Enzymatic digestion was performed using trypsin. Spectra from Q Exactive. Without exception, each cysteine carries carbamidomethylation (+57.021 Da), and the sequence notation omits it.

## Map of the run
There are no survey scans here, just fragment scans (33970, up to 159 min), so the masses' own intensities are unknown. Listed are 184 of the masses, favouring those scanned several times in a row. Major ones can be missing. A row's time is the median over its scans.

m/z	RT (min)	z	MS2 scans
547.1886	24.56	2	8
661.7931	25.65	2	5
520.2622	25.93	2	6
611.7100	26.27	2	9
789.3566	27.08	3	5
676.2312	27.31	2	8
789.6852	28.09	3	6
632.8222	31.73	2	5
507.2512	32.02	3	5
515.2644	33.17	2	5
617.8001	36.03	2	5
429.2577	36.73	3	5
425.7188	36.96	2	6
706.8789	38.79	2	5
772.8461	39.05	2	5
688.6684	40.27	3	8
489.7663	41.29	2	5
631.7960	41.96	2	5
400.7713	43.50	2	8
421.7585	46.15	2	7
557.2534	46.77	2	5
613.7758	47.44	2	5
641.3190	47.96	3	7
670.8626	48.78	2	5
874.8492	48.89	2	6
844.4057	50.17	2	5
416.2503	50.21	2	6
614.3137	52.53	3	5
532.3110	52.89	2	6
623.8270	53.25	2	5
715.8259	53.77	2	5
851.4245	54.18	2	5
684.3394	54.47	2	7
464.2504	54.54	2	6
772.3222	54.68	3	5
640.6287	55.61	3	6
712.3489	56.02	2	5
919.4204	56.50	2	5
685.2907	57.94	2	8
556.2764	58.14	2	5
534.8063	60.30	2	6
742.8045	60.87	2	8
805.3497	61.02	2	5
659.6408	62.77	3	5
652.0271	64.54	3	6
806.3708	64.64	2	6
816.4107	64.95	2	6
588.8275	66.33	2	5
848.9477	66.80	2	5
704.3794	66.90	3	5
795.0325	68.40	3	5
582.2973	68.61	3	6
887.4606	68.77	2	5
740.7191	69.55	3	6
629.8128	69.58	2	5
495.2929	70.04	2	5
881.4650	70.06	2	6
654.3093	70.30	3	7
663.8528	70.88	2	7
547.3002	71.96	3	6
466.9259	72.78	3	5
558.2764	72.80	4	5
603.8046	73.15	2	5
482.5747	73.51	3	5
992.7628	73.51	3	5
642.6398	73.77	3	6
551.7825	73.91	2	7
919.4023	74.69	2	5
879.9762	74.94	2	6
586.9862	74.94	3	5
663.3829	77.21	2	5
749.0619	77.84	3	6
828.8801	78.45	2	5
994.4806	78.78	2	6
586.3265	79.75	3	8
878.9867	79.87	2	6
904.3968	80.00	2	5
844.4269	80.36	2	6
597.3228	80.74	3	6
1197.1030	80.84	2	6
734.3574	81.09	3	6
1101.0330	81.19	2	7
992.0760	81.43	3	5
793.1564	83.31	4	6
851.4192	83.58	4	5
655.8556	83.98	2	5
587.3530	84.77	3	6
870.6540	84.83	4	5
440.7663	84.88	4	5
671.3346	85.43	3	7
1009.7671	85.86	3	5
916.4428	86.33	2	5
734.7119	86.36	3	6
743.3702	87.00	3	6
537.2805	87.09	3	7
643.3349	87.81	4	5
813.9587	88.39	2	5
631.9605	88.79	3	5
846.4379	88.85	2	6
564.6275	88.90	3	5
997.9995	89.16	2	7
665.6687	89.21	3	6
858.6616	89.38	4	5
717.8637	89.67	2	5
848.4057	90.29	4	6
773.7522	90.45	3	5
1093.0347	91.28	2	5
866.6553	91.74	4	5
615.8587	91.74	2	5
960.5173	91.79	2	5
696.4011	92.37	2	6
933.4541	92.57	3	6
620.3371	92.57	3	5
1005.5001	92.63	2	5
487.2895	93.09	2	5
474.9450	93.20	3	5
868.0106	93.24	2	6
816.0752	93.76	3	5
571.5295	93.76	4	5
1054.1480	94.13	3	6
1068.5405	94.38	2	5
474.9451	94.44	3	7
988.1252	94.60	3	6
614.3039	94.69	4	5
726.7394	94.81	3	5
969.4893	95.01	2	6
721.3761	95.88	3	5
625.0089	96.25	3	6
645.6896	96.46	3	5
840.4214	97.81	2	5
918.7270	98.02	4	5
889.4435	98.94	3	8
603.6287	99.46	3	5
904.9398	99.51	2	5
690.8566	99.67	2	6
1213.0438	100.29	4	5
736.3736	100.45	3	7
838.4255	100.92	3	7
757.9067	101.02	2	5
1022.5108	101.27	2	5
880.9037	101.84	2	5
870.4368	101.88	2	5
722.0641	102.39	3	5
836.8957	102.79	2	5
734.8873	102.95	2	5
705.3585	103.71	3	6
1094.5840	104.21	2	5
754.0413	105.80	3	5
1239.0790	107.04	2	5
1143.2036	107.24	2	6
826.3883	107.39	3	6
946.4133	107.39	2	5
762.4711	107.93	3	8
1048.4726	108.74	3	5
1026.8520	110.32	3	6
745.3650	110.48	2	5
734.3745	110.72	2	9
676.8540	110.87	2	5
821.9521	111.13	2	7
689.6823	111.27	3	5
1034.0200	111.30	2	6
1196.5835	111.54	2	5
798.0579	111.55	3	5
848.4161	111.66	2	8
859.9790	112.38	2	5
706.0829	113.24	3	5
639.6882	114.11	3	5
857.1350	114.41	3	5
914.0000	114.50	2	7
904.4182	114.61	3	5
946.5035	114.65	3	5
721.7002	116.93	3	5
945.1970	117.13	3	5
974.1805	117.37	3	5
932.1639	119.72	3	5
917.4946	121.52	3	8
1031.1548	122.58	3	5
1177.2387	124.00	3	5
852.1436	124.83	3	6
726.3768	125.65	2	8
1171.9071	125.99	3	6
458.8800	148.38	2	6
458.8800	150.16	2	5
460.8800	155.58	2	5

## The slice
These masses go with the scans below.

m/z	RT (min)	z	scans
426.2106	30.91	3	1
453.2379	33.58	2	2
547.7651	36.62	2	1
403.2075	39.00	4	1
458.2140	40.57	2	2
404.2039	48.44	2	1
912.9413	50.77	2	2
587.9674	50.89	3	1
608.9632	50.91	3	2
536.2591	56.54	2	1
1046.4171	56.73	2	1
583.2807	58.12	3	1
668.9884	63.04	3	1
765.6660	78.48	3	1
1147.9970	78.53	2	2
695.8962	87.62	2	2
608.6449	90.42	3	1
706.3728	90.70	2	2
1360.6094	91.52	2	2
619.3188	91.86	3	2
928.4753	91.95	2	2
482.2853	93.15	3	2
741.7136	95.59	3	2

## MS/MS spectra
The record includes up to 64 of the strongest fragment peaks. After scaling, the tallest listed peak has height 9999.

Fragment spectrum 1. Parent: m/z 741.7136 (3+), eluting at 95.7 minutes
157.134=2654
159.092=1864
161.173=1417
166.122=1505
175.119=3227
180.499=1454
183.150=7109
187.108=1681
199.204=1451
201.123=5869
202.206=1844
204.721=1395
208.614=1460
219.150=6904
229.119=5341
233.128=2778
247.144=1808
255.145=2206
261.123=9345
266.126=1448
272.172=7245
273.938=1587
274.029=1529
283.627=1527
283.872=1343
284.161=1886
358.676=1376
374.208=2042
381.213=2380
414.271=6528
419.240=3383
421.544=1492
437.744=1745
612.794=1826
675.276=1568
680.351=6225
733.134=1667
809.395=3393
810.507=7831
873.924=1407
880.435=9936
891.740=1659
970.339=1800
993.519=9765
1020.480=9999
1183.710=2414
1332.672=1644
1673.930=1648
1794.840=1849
Suggested sequence: none found

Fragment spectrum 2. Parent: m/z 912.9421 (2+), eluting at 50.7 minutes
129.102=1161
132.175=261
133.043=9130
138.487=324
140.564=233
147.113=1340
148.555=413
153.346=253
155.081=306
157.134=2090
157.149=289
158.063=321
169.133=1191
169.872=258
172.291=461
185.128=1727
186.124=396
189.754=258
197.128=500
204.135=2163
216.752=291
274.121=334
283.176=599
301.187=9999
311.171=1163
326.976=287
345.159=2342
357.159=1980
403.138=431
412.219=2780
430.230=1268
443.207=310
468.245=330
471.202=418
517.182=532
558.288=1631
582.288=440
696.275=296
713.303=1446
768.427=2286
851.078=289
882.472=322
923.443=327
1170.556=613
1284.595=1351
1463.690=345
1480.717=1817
Suggested sequence: AICPVNCQNPIQEPGK
Probability correct: 99%
Peak annotations: y1-H2O 129.102, imm(C(cam)) 133.043, y1 147.113, int PG 155.081, a2 157.134, int PV-CO 169.133, b2 185.128, y2-H2O 186.124, int PV 197.128, y2 204.135, int IC 274.121, y3-H2O 283.176, y3 301.187, int PVN 311.171, b3 345.159, int CPV 357.159, int NCQ 403.138, y4-H2O 412.219, y4 430.230, int PIQE 468.245, int CPVN 471.202, int NCQN 517.182, y5 558.288, int PVNCQN 713.303, y7 768.427, y8 882.472, y10 1170.556, y11 1284.595, y13-NH3 1463.690, y13 1480.717

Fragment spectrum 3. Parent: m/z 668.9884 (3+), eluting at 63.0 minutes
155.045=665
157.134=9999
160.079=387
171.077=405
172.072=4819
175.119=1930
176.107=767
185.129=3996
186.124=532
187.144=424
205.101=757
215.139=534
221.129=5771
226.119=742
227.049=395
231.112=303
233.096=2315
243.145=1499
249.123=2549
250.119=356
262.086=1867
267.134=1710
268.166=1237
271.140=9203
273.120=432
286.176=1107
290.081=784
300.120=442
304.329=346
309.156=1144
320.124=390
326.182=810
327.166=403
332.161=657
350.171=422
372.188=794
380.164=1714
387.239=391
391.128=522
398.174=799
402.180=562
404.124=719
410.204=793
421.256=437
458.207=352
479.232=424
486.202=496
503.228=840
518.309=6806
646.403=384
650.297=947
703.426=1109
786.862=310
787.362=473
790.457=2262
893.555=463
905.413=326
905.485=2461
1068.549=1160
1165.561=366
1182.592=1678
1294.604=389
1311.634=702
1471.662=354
Suggested sequence: AITFTCENYDSGKPFVR
Probability correct: 99%
Peak annotations: a2 157.134, y1 175.119, b2 185.129, int GK 186.124, int IT-CO 187.144, int IT 215.139, int TF-CO 221.129, int TF-H2O 231.112, int TF 249.123, int TC 262.086, b3-H2O 268.166, b3 286.176, int CE 290.081, int TFT-H2O 332.161, int TFT 350.171, int TCE 391.128, int CEN 404.124, y3 421.256, y4 518.309, y5 646.403, y6 703.426, y13++ 786.862, y13++ 13C 787.362, y7 790.457, y8 905.485, y9 1068.549, y10-NH3 1165.561, y10 1182.592, y11-NH3 1294.604, y11 1311.634, y12 1471.662

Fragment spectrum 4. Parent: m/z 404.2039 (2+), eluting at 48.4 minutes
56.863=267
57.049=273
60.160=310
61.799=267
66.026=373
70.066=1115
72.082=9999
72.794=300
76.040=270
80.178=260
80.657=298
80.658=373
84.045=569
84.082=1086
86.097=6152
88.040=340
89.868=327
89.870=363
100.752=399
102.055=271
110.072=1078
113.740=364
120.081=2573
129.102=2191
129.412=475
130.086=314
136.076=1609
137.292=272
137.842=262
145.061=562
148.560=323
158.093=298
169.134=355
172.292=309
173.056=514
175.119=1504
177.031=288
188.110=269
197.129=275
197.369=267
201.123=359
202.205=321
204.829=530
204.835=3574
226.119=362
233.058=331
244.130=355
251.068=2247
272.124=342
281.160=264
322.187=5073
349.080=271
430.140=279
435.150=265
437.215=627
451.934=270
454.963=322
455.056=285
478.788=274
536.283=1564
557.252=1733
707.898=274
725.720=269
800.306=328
Suggested sequence: DGVVDFR
Probability correct: 60%
Could also be: something unlisted (40%)
Peak annotations: imm(V) 72.082, a1 88.040, imm(F) 120.081, a2 145.061, y1-NH3 158.093, b2 173.056, y1 175.119, a3 244.130, b3 272.124, y2 322.187, y3 437.215, y4 536.283

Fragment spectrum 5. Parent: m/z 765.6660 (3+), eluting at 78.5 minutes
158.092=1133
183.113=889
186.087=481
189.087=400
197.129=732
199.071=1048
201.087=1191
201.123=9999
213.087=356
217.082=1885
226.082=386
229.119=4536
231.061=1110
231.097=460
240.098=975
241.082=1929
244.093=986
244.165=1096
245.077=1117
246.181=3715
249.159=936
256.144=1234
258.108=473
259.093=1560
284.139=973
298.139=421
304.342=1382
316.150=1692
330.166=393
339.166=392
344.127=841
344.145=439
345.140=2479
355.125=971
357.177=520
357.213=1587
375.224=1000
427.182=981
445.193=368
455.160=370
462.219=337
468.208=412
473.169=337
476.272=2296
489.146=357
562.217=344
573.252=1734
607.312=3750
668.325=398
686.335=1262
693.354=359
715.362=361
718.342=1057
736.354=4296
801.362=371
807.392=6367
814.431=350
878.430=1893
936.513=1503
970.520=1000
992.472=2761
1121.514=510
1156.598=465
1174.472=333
Suggested sequence: DLSEQLDDEEENAAEMTEVK
Probability correct: 99%
Peak annotations: int NA-CO 158.092, int NA 186.087, int SE-CO 189.087, int SE-H2O 199.071, int AE 201.087, a2 201.123, int TE-H2O 213.087, int SE 217.082, int EN-H2O 226.082, b2 229.119, int DD 231.061, int TE 231.097, int EQ-H2O 240.098, int EE-H2O 241.082, int EN 244.093, int DE 245.077, y2 246.181, int EQ 258.108, int EE 259.093, b3-H2O 298.139, b3 316.150, int LSE 330.166, int LDD 344.145, int SEQ 345.140, int QLD 357.177, y3-H2O 357.213, y3 375.224, b4-H2O 427.182, b4 445.193, y4 476.272, int DDEE 489.146, b5 573.252, y5 607.312, b6-H2O 668.325, b6 686.335, y6-H2O 718.342, y6 736.354, b7 801.362, y7 807.392, y8 878.430, y9 992.472, y10 1121.514, b10 1174.472

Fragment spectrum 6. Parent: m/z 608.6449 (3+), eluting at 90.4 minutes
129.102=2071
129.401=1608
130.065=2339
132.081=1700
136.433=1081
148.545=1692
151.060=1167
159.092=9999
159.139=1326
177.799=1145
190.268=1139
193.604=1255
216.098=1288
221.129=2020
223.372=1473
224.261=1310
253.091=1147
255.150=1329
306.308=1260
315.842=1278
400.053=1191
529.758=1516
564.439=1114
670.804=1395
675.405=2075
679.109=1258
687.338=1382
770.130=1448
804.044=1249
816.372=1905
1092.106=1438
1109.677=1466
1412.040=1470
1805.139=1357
Suggested sequence: KEENLSDWFSQVITK
Probability correct: 60%
Could also be: something unlisted (40%)
Peak annotations: y1-H2O 129.102, imm(W) 159.092, y6 675.405, b7 816.372

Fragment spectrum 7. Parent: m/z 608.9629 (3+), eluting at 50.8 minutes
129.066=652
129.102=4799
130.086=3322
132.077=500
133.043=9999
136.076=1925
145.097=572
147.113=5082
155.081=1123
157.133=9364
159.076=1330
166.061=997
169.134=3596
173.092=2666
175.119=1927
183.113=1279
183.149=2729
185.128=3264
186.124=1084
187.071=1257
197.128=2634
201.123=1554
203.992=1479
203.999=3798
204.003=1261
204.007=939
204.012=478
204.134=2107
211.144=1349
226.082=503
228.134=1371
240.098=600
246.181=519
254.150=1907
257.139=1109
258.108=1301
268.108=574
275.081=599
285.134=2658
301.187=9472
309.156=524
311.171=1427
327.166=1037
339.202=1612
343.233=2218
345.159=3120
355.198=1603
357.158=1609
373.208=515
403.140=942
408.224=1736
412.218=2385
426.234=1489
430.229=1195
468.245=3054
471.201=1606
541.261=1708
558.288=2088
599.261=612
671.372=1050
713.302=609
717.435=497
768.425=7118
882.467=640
Same neutral mass as scan 2, in a different charge state and at about the same time. Recurring here: that scan's b3, y1, y2, y3, y4, y5, y7 and y8.
Suggested sequence: AICPVNCQNPIQEPGK
Probability correct: 99%
Peak annotations: y1-H2O 129.102, y1-NH3 130.086, imm(C(cam)) 133.043, y1 147.113, a2 157.133, b2 185.128, y2-H2O 186.124, y2 204.134, y3 301.187, int PVN 311.171, int PIQ 339.202, b3 345.159, int CPV 357.158, int NCQ 403.140, y4-H2O 412.218, y4 430.229, int PIQE 468.245, int CPVN 471.201, y5-NH3 541.261, y5 558.288, int PVNCQ 599.261, y6 671.372, int PVNCQN 713.302, y7 768.425, y8 882.467

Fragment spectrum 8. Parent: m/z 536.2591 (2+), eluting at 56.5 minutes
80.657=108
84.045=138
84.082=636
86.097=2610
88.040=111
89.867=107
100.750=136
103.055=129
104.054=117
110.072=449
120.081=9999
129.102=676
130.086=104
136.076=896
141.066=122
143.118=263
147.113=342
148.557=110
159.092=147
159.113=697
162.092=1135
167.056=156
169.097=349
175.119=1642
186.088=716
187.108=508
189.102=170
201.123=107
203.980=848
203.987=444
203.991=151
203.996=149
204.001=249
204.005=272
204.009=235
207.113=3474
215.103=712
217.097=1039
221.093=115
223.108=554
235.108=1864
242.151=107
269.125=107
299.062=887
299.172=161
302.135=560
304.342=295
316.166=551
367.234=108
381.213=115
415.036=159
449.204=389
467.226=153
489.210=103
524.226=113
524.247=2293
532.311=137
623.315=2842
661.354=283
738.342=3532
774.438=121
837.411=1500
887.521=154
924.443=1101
Suggested sequence: FSVDVGYER
Probability correct: 99%
Peak annotations: imm(E-H2O) 84.045, imm(D) 88.040, imm(F) 120.081, imm(Y) 136.076, int SV-CO 159.113, int SV-H2O 169.097, y1 175.119, int SV 187.108, a2 207.113, int VD 215.103, b2-H2O 217.097, int GY 221.093, b2 235.108, int SVD 302.135, b3-H2O 316.166, b4 449.204, y3 467.226, y4 524.247, y5 623.315, y6 738.342, y7 837.411, y8 924.443

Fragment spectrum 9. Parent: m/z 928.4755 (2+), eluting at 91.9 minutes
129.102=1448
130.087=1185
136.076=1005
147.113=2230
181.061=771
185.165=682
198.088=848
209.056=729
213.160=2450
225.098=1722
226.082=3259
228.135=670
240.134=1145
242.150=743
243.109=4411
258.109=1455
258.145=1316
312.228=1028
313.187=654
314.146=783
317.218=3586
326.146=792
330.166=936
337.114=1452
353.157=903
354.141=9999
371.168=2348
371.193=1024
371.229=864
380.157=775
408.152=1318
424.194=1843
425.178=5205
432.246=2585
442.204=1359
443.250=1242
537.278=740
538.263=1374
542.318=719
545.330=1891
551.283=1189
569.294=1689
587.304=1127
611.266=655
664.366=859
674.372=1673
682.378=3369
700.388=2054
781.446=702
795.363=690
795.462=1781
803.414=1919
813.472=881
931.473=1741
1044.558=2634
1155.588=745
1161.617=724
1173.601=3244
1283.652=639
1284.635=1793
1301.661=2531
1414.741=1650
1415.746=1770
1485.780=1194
Suggested sequence: QNQALQELQEEIDGLK
Probability correct: 99%
Peak annotations: y1-H2O 129.102, y1-NH3 130.087, y1 147.113, b2-H2O 225.098, b2-NH3 226.082, int LQ 242.150, b2 243.109, int QE 258.109, int QAL 313.187, int NQA 314.146, y3 317.218, b3-H2O 353.157, b3-NH3 354.141, b3 371.168, int LQE 371.193, b4-H2O 424.194, b4-NH3 425.178, y4 432.246, b4 442.204, b5-H2O 537.278, b5-NH3 538.263, y5 545.330, y10++ 587.304, y6 674.372, b7-NH3 795.363, y7 803.414, y8 931.473, y9 1044.558, y10-H2O 1155.588, y10 1173.601, y11-H2O 1283.652, y11-NH3 1284.635, y11 1301.661, y12 1414.741, y12 13C 1415.746, y13 1485.780

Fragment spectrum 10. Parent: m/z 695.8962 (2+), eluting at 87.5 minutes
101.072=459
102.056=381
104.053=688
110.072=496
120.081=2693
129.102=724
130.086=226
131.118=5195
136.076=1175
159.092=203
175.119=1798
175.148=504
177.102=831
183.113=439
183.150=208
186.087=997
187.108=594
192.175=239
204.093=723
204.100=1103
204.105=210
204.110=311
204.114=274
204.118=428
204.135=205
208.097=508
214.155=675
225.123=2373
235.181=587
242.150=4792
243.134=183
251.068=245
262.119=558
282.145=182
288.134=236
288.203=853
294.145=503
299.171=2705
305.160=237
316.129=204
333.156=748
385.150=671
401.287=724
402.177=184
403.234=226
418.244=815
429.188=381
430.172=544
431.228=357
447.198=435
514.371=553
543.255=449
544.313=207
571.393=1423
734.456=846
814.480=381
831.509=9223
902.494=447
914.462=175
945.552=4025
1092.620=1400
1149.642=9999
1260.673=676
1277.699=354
Suggested sequence: IQGFNPYGLIIR
Probability correct: 99%
Peak annotations: imm(Q) 101.072, imm(F) 120.081, imm(Y) 136.076, y1 175.119, int QG 186.087, a2 214.155, b2-NH3 225.123, b2 242.150, int FN 262.119, b3-NH3 282.145, y2 288.203, b3 299.171, int QGF 333.156, y3 401.287, int PYGL 431.228, int QGFN 447.198, y4 514.371, b5-NH3 543.255, int PYGLI 544.313, y5 571.393, y6 734.456, y7-NH3 814.480, y7 831.509, y8 945.552, y9 1092.620, y10 1149.642, y11-NH3 1260.673, y11 1277.699

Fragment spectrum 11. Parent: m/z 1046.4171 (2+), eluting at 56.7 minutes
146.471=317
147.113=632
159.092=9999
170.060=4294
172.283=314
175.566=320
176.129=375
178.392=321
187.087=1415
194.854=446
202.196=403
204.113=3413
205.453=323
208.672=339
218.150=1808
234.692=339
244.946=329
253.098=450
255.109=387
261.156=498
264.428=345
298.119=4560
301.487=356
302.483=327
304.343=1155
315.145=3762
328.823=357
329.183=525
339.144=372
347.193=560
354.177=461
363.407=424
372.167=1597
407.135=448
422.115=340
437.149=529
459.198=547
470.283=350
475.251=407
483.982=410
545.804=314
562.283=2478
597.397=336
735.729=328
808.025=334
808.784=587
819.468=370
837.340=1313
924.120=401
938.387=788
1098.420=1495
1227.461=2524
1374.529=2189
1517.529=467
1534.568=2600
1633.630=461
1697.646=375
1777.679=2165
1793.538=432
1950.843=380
Suggested sequence: WQGSVCFECTCDSQEAK
Probability correct: 99%
Peak annotations: y1 147.113, imm(W) 159.092, y2 218.150, b2-NH3 298.119, b2 315.145, y3-H2O 329.183, y3 347.193, b3 372.167, int CTC 422.115, int CFE 437.149, b4 459.198, y4 475.251, y5 562.283, y7 837.340, y8 938.387, y9 1098.420, y10 1227.461, y11 1374.529, y12-NH3 1517.529, y12 1534.568, y13 1633.630, y15 1777.679

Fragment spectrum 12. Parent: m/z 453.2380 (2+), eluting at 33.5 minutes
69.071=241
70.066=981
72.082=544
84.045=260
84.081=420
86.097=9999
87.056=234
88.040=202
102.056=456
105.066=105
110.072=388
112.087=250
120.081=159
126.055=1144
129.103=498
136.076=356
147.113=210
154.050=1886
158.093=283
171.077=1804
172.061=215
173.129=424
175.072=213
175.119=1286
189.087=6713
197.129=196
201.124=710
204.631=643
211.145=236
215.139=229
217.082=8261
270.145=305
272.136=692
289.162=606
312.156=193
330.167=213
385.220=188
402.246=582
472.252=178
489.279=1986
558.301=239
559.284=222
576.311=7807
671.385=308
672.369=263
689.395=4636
Suggested sequence: SEISSLNR
Probability correct: 99%
Peak annotations: imm(E-H2O) 84.045, imm(L/I) 86.097, imm(N) 87.056, imm(E) 102.056, imm(R-NH3) 112.087, y1-NH3 158.093, int IS-CO 173.129, int SS 175.072, y1 175.119, a2 189.087, int IS 201.124, b2 217.082, y2-NH3 272.136, y2 289.162, b3-H2O 312.156, b3 330.167, y3-NH3 385.220, y3 402.246, y4-NH3 472.252, y4 489.279, y5-H2O 558.301, y5-NH3 559.284, y5 576.311, y6-H2O 671.385, y6-NH3 672.369, y6 689.395

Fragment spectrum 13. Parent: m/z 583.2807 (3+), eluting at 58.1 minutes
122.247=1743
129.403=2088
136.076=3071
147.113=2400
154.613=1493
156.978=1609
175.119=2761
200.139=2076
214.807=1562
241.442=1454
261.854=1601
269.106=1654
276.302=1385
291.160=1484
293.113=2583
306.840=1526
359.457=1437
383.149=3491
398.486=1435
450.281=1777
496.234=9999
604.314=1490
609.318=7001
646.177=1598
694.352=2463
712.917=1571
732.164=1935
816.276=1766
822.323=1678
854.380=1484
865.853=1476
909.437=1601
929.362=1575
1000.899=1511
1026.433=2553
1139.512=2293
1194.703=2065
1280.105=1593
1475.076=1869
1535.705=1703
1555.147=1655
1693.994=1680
Suggested sequence: HMNIILGDCDEFRK
Probability correct: 99%
Peak annotations: y1 147.113, b2 269.106, b3 383.149, y3 450.281, b4 496.234, b5 609.318, y5 694.352, y6 854.380, y8 1026.433, y9 1139.512

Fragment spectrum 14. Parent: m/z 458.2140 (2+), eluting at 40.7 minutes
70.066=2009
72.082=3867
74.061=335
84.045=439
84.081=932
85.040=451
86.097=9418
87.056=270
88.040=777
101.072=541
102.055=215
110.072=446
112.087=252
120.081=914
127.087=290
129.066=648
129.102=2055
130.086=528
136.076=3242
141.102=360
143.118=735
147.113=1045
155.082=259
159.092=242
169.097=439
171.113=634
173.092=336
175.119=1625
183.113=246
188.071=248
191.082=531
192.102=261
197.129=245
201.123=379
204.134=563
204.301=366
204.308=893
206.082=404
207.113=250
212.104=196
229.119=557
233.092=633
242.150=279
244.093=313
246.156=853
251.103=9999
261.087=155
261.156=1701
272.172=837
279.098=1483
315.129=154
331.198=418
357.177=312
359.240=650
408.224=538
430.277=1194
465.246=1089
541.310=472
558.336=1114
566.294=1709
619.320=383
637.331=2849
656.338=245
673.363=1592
Suggested sequence: DYATGFGGK
Probability correct: 99%
Peak annotations: imm(T) 74.061, imm(K-NH3) 84.081, a1 88.040, imm(F) 120.081, y1-H2O 129.102, y1-NH3 130.086, imm(Y) 136.076, y1 147.113, int AT-H2O 155.082, int AT 173.092, y2 204.134, a2 251.103, b2-H2O 261.087, y3 261.156, b2 279.098, y4 408.224, y5 465.246, y6 566.294, y7-H2O 619.320, y7 637.331

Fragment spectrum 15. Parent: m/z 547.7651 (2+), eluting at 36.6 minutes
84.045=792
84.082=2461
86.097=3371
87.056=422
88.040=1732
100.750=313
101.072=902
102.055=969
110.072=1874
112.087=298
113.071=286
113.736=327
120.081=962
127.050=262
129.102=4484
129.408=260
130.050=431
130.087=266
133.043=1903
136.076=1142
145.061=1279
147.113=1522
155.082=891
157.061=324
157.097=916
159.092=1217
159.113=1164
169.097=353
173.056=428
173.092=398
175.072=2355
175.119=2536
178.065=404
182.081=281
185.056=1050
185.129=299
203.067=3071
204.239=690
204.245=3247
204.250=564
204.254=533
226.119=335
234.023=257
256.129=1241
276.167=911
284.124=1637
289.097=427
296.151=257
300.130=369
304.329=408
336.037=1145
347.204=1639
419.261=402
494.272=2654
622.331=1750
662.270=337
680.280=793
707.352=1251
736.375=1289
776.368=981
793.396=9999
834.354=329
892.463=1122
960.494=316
Suggested sequence: DSVGNQFATR
Probability correct: 99%
Peak annotations: imm(Q-NH3) 84.045, imm(N) 87.056, a1 88.040, imm(Q) 101.072, imm(R-NH3) 112.087, imm(F) 120.081, int VG-CO 129.102, int AT-H2O 155.082, int VG 157.097, int AT 173.092, a2 175.072, y1 175.119, b2-H2O 185.056, b2 203.067, y2 276.167, b3-H2O 284.124, int GNQ 300.130, y3 347.204, y4 494.272, y5 622.331, y6 736.375, y7-NH3 776.368, y7 793.396, y8 892.463

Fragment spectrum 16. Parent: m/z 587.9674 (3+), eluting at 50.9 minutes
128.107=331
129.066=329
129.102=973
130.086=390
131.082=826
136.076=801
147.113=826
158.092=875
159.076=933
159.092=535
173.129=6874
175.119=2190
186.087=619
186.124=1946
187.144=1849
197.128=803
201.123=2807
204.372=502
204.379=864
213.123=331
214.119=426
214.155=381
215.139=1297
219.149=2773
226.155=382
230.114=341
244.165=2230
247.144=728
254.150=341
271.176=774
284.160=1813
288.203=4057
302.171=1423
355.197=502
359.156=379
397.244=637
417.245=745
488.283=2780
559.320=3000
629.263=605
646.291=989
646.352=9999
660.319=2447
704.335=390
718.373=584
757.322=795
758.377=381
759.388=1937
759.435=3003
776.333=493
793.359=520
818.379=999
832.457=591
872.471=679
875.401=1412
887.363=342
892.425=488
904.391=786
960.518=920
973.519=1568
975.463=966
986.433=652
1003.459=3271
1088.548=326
Suggested sequence: VFDREGNGQISAAELR
Probability correct: 99%
Peak annotations: int SA-CO 131.082, y1-NH3 158.092, int SA 159.076, int IS-CO 173.129, y1 175.119, int GQ 186.087, int IS 201.123, a2 219.149, int SAA 230.114, b2 247.144, y2-NH3 271.176, y2 288.203, int SAAE 359.156, y3 417.245, y4 488.283, y5 559.320, y6 646.352, b6 704.335, y14++ 758.377, y7 759.435, b7 818.379, b8 875.401, a9 975.463, b9-NH3 986.433, b9 1003.459

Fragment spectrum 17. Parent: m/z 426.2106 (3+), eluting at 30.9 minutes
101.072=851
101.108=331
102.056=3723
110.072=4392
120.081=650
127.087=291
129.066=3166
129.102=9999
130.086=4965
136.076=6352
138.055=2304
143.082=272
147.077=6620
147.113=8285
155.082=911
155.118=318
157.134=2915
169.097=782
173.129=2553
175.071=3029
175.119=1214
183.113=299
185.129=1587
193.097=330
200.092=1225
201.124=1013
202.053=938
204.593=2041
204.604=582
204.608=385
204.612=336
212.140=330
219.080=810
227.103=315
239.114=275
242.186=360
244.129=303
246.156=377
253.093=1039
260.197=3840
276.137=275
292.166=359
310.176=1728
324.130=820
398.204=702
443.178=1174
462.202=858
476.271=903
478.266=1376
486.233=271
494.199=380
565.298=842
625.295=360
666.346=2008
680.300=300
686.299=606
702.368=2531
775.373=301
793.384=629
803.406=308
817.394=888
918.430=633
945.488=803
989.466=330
Suggested sequence: SSLADHTSPAYK
Probability correct: 99%
Peak annotations: imm(K) 101.108, imm(H) 110.072, y1-H2O 129.102, y1-NH3 130.086, imm(Y) 136.076, a2 147.077, y1 147.113, int LA-CO 157.134, int PA 169.097, int SL-CO 173.129, b2 175.071, int SL-H2O 183.113, int LA 185.129, int SL 201.124, int HT 239.114, int DH 253.093, y2-H2O 292.166, y2 310.176, int ADH 324.130, y4 478.266, y9-H2O++ 486.233, y5 565.298, y6 666.346, y7 803.406, y8 918.430, y9 989.466

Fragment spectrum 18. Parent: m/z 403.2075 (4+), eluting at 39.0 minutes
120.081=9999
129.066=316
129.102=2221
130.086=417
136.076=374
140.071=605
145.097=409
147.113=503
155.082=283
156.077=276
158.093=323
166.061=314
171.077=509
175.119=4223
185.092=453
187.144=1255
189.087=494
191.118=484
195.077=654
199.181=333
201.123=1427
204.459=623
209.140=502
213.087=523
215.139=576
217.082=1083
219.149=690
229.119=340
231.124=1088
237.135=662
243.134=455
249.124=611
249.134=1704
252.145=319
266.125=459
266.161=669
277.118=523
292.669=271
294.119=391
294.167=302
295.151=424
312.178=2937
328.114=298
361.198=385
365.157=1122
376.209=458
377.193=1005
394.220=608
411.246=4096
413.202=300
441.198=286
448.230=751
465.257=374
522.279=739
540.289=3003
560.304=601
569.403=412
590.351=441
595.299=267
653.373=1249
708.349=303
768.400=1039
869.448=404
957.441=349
Suggested sequence: KHQAFETDLEVHR
Probability correct: 99%
Peak annotations: imm(F) 120.081, y1-NH3 158.093, y1 175.119, int TD-CO 189.087, int DL-CO 201.123, int VH-CO 209.140, int LE-CO 215.139, int TD 217.082, int DL 229.119, int VH 237.135, int LE 243.134, int FE-CO 249.124, b2-NH3 249.134, int HQ 266.125, b2 266.161, int FE 277.118, y2-H2O 294.167, y2-NH3 295.151, y2 312.178, b3-H2O 376.209, b3-NH3 377.193, b3 394.220, y3 411.246, b7-NH3++ 413.202, b4-NH3 448.230, b4 465.257, y4-H2O 522.279, y4 540.289, b5-NH3 595.299, y5 653.373, y6 768.400, y7 869.448, b8 957.441

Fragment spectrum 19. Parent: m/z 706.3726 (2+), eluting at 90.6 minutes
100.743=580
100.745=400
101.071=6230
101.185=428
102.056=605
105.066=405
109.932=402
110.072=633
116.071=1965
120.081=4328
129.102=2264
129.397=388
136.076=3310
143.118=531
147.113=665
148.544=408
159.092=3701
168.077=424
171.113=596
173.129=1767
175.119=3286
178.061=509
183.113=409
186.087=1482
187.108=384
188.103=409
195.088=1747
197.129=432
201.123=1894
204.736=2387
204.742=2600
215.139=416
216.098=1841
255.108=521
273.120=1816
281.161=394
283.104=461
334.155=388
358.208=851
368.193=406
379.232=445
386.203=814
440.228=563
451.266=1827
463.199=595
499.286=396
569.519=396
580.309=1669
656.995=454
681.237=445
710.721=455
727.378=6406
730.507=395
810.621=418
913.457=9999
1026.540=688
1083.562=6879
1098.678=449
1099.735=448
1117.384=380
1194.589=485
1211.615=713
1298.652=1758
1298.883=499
Suggested sequence: LSQGLWFELYR
Probability correct: 99%
Peak annotations: imm(Q) 101.071, imm(E) 102.056, imm(F) 120.081, imm(Y) 136.076, int GL-CO 143.118, imm(W) 159.092, int GL 171.113, a2 173.129, y1 175.119, b2-H2O 183.113, int QG 186.087, int SQ-CO 188.103, b2 201.123, int SQ 216.098, int SQG-H2O 255.108, int SQG 273.120, int WF 334.155, a4 358.208, b4-H2O 368.193, b4 386.203, y3 451.266, int WFE 463.199, b5 499.286, y4 580.309, y5 727.378, y6 913.457, y7 1026.540, y8 1083.562, y9-NH3 1194.589, y9 1211.615, y10 1298.652

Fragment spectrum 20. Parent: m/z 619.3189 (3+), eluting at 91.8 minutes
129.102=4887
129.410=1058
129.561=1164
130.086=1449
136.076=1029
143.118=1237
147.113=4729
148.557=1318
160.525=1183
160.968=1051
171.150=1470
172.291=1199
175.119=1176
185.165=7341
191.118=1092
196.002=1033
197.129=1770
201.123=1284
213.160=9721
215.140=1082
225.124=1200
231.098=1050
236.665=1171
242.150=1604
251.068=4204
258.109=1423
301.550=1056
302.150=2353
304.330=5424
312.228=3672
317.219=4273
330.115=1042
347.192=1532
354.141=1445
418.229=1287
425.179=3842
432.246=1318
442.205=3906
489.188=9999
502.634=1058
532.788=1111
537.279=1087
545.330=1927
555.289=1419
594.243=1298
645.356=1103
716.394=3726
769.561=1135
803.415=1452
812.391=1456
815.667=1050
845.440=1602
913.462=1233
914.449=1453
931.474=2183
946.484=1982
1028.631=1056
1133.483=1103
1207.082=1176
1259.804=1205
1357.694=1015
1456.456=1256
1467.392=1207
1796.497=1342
The same neutral mass as scan 9, at another charge and at about the same time. Shared peaks include that scan's b4, y1, y3, y4, y5, y7 and y8.
Suggested sequence: QNQALQELQEEIDGLK
Probability correct: 99%
Peak annotations: y1-H2O 129.102, y1-NH3 130.086, y1 147.113, y3 317.219, b3-NH3 354.141, b4-NH3 425.179, y4 432.246, b4 442.205, b5-H2O 537.279, y5 545.330, b5 555.289, y7 803.415, b7 812.391, y8-H2O 913.462, y8-NH3 914.449, y8 931.474

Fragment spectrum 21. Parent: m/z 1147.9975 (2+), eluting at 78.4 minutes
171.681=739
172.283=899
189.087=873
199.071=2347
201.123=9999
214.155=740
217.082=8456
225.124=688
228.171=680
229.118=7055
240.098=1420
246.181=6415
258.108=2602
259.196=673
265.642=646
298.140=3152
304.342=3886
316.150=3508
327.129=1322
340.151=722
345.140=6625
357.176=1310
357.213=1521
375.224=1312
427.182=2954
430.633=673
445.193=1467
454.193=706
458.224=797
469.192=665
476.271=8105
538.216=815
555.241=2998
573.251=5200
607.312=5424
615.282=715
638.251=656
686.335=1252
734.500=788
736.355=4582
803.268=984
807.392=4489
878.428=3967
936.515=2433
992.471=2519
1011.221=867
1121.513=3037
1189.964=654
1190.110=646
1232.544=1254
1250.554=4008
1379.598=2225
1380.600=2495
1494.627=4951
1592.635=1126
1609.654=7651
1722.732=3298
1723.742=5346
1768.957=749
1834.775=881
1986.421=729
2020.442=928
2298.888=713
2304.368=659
Same neutral mass as scan 5, at another charge and at about the same time. The peaks in common include scan 5's y3, y4, y5, y6, y7, y8, y9 and y10.
Suggested sequence: DLSEQLDDEEENAAEMTEVK
Probability correct: 99%
Peak annotations: int SE-CO 189.087, int SE-H2O 199.071, a2 201.123, int SE 217.082, y2-H2O 228.171, b2 229.118, int EQ-H2O 240.098, y2 246.181, int EQ 258.108, b3-H2O 298.140, b3 316.150, int SEQ-H2O 327.129, int SEQ 345.140, int QLD 357.176, y3-H2O 357.213, y3 375.224, b4-H2O 427.182, b4 445.193, int LSEQ 458.224, y4 476.271, b5-H2O 555.241, b5 573.251, y5 607.312, b6 686.335, y6 736.355, y7 807.392, y8 878.428, y9 992.471, y10 1121.513, y11-H2O 1232.544, y11 1250.554, y12 1379.598, y12 13C 1380.600, y13 1494.627, y14-NH3 1592.635, y14 1609.654, y15 1722.732, y15 13C 1723.742

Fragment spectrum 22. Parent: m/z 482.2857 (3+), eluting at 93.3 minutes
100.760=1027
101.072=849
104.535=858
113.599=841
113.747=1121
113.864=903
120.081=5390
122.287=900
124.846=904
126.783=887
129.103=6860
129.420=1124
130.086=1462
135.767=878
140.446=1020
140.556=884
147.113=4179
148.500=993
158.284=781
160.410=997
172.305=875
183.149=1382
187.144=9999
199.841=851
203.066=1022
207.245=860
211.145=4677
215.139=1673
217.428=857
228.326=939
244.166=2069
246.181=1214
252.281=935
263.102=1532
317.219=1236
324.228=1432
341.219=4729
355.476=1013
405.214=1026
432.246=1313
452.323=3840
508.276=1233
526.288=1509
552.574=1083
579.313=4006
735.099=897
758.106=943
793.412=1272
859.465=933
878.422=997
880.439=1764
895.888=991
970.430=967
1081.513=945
Suggested sequence: KIPLLSDVFDAVK
Probability correct: 99%
Peak annotations: imm(F) 120.081, y1-H2O 129.103, y1-NH3 130.086, y1 147.113, y2 246.181, y3 317.219, int IPL 324.228, y4 432.246, b4 452.323, int PLLSD 526.288, y5 579.313, y7 793.412, y8 880.439

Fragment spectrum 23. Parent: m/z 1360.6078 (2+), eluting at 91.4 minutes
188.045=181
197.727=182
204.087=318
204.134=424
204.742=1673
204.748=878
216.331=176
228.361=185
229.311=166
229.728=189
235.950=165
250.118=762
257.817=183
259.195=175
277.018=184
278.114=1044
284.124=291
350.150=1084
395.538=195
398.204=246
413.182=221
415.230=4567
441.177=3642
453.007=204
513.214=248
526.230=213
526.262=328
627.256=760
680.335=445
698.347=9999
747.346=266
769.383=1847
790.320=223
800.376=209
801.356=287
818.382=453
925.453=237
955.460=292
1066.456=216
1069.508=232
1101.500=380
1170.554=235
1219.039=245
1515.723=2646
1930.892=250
Suggested sequence: NYYWYDNSVPTFTNWAPGEPNGK
Probability correct: 99%
Peak annotations: y2 204.134, a2 250.118, b2 278.114, int PGE 284.124, int YW 350.150, y4-NH3 398.204, a3 413.182, y4 415.230, b3 441.177, int YYW 513.214, y5-H2O 526.262, b4 627.256, y7-H2O 680.335, y7 698.347, int PTFTNW 747.346, y8 769.383, b5 790.320, y9 955.460, y10 1069.508, y11 1170.554, y14 1515.723, y18 1930.892

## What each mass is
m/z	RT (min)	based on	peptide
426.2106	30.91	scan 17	SSLADHTSPAYK
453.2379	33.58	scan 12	SEISSLNR
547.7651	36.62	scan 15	DSVGNQFATR
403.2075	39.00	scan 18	KHQAFETDLEVHR
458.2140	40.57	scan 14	DYATGFGGK
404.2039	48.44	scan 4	DGVVDFR (uncertain)
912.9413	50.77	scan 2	AICPVNCQNPIQEPGK
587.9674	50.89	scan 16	VFDREGNGQISAAELR
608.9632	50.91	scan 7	AICPVNCQNPIQEPGK
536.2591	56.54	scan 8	FSVDVGYER
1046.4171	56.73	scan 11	WQGSVCFECTCDSQEAK
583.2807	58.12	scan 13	HMNIILGDCDEFRK
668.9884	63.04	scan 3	AITFTCENYDSGKPFVR
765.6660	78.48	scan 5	DLSEQLDDEEENAAEMTEVK
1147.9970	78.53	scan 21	DLSEQLDDEEENAAEMTEVK
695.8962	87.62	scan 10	IQGFNPYGLIIR
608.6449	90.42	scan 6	KEENLSDWFSQVITK (uncertain)
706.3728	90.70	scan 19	LSQGLWFELYR
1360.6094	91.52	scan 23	NYYWYDNSVPTFTNWAPGEPNGK
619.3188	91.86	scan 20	QNQALQELQEEIDGLK
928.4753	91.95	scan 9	QNQALQELQEEIDGLK
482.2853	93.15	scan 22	KIPLLSDVFDAVK
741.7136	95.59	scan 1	unknown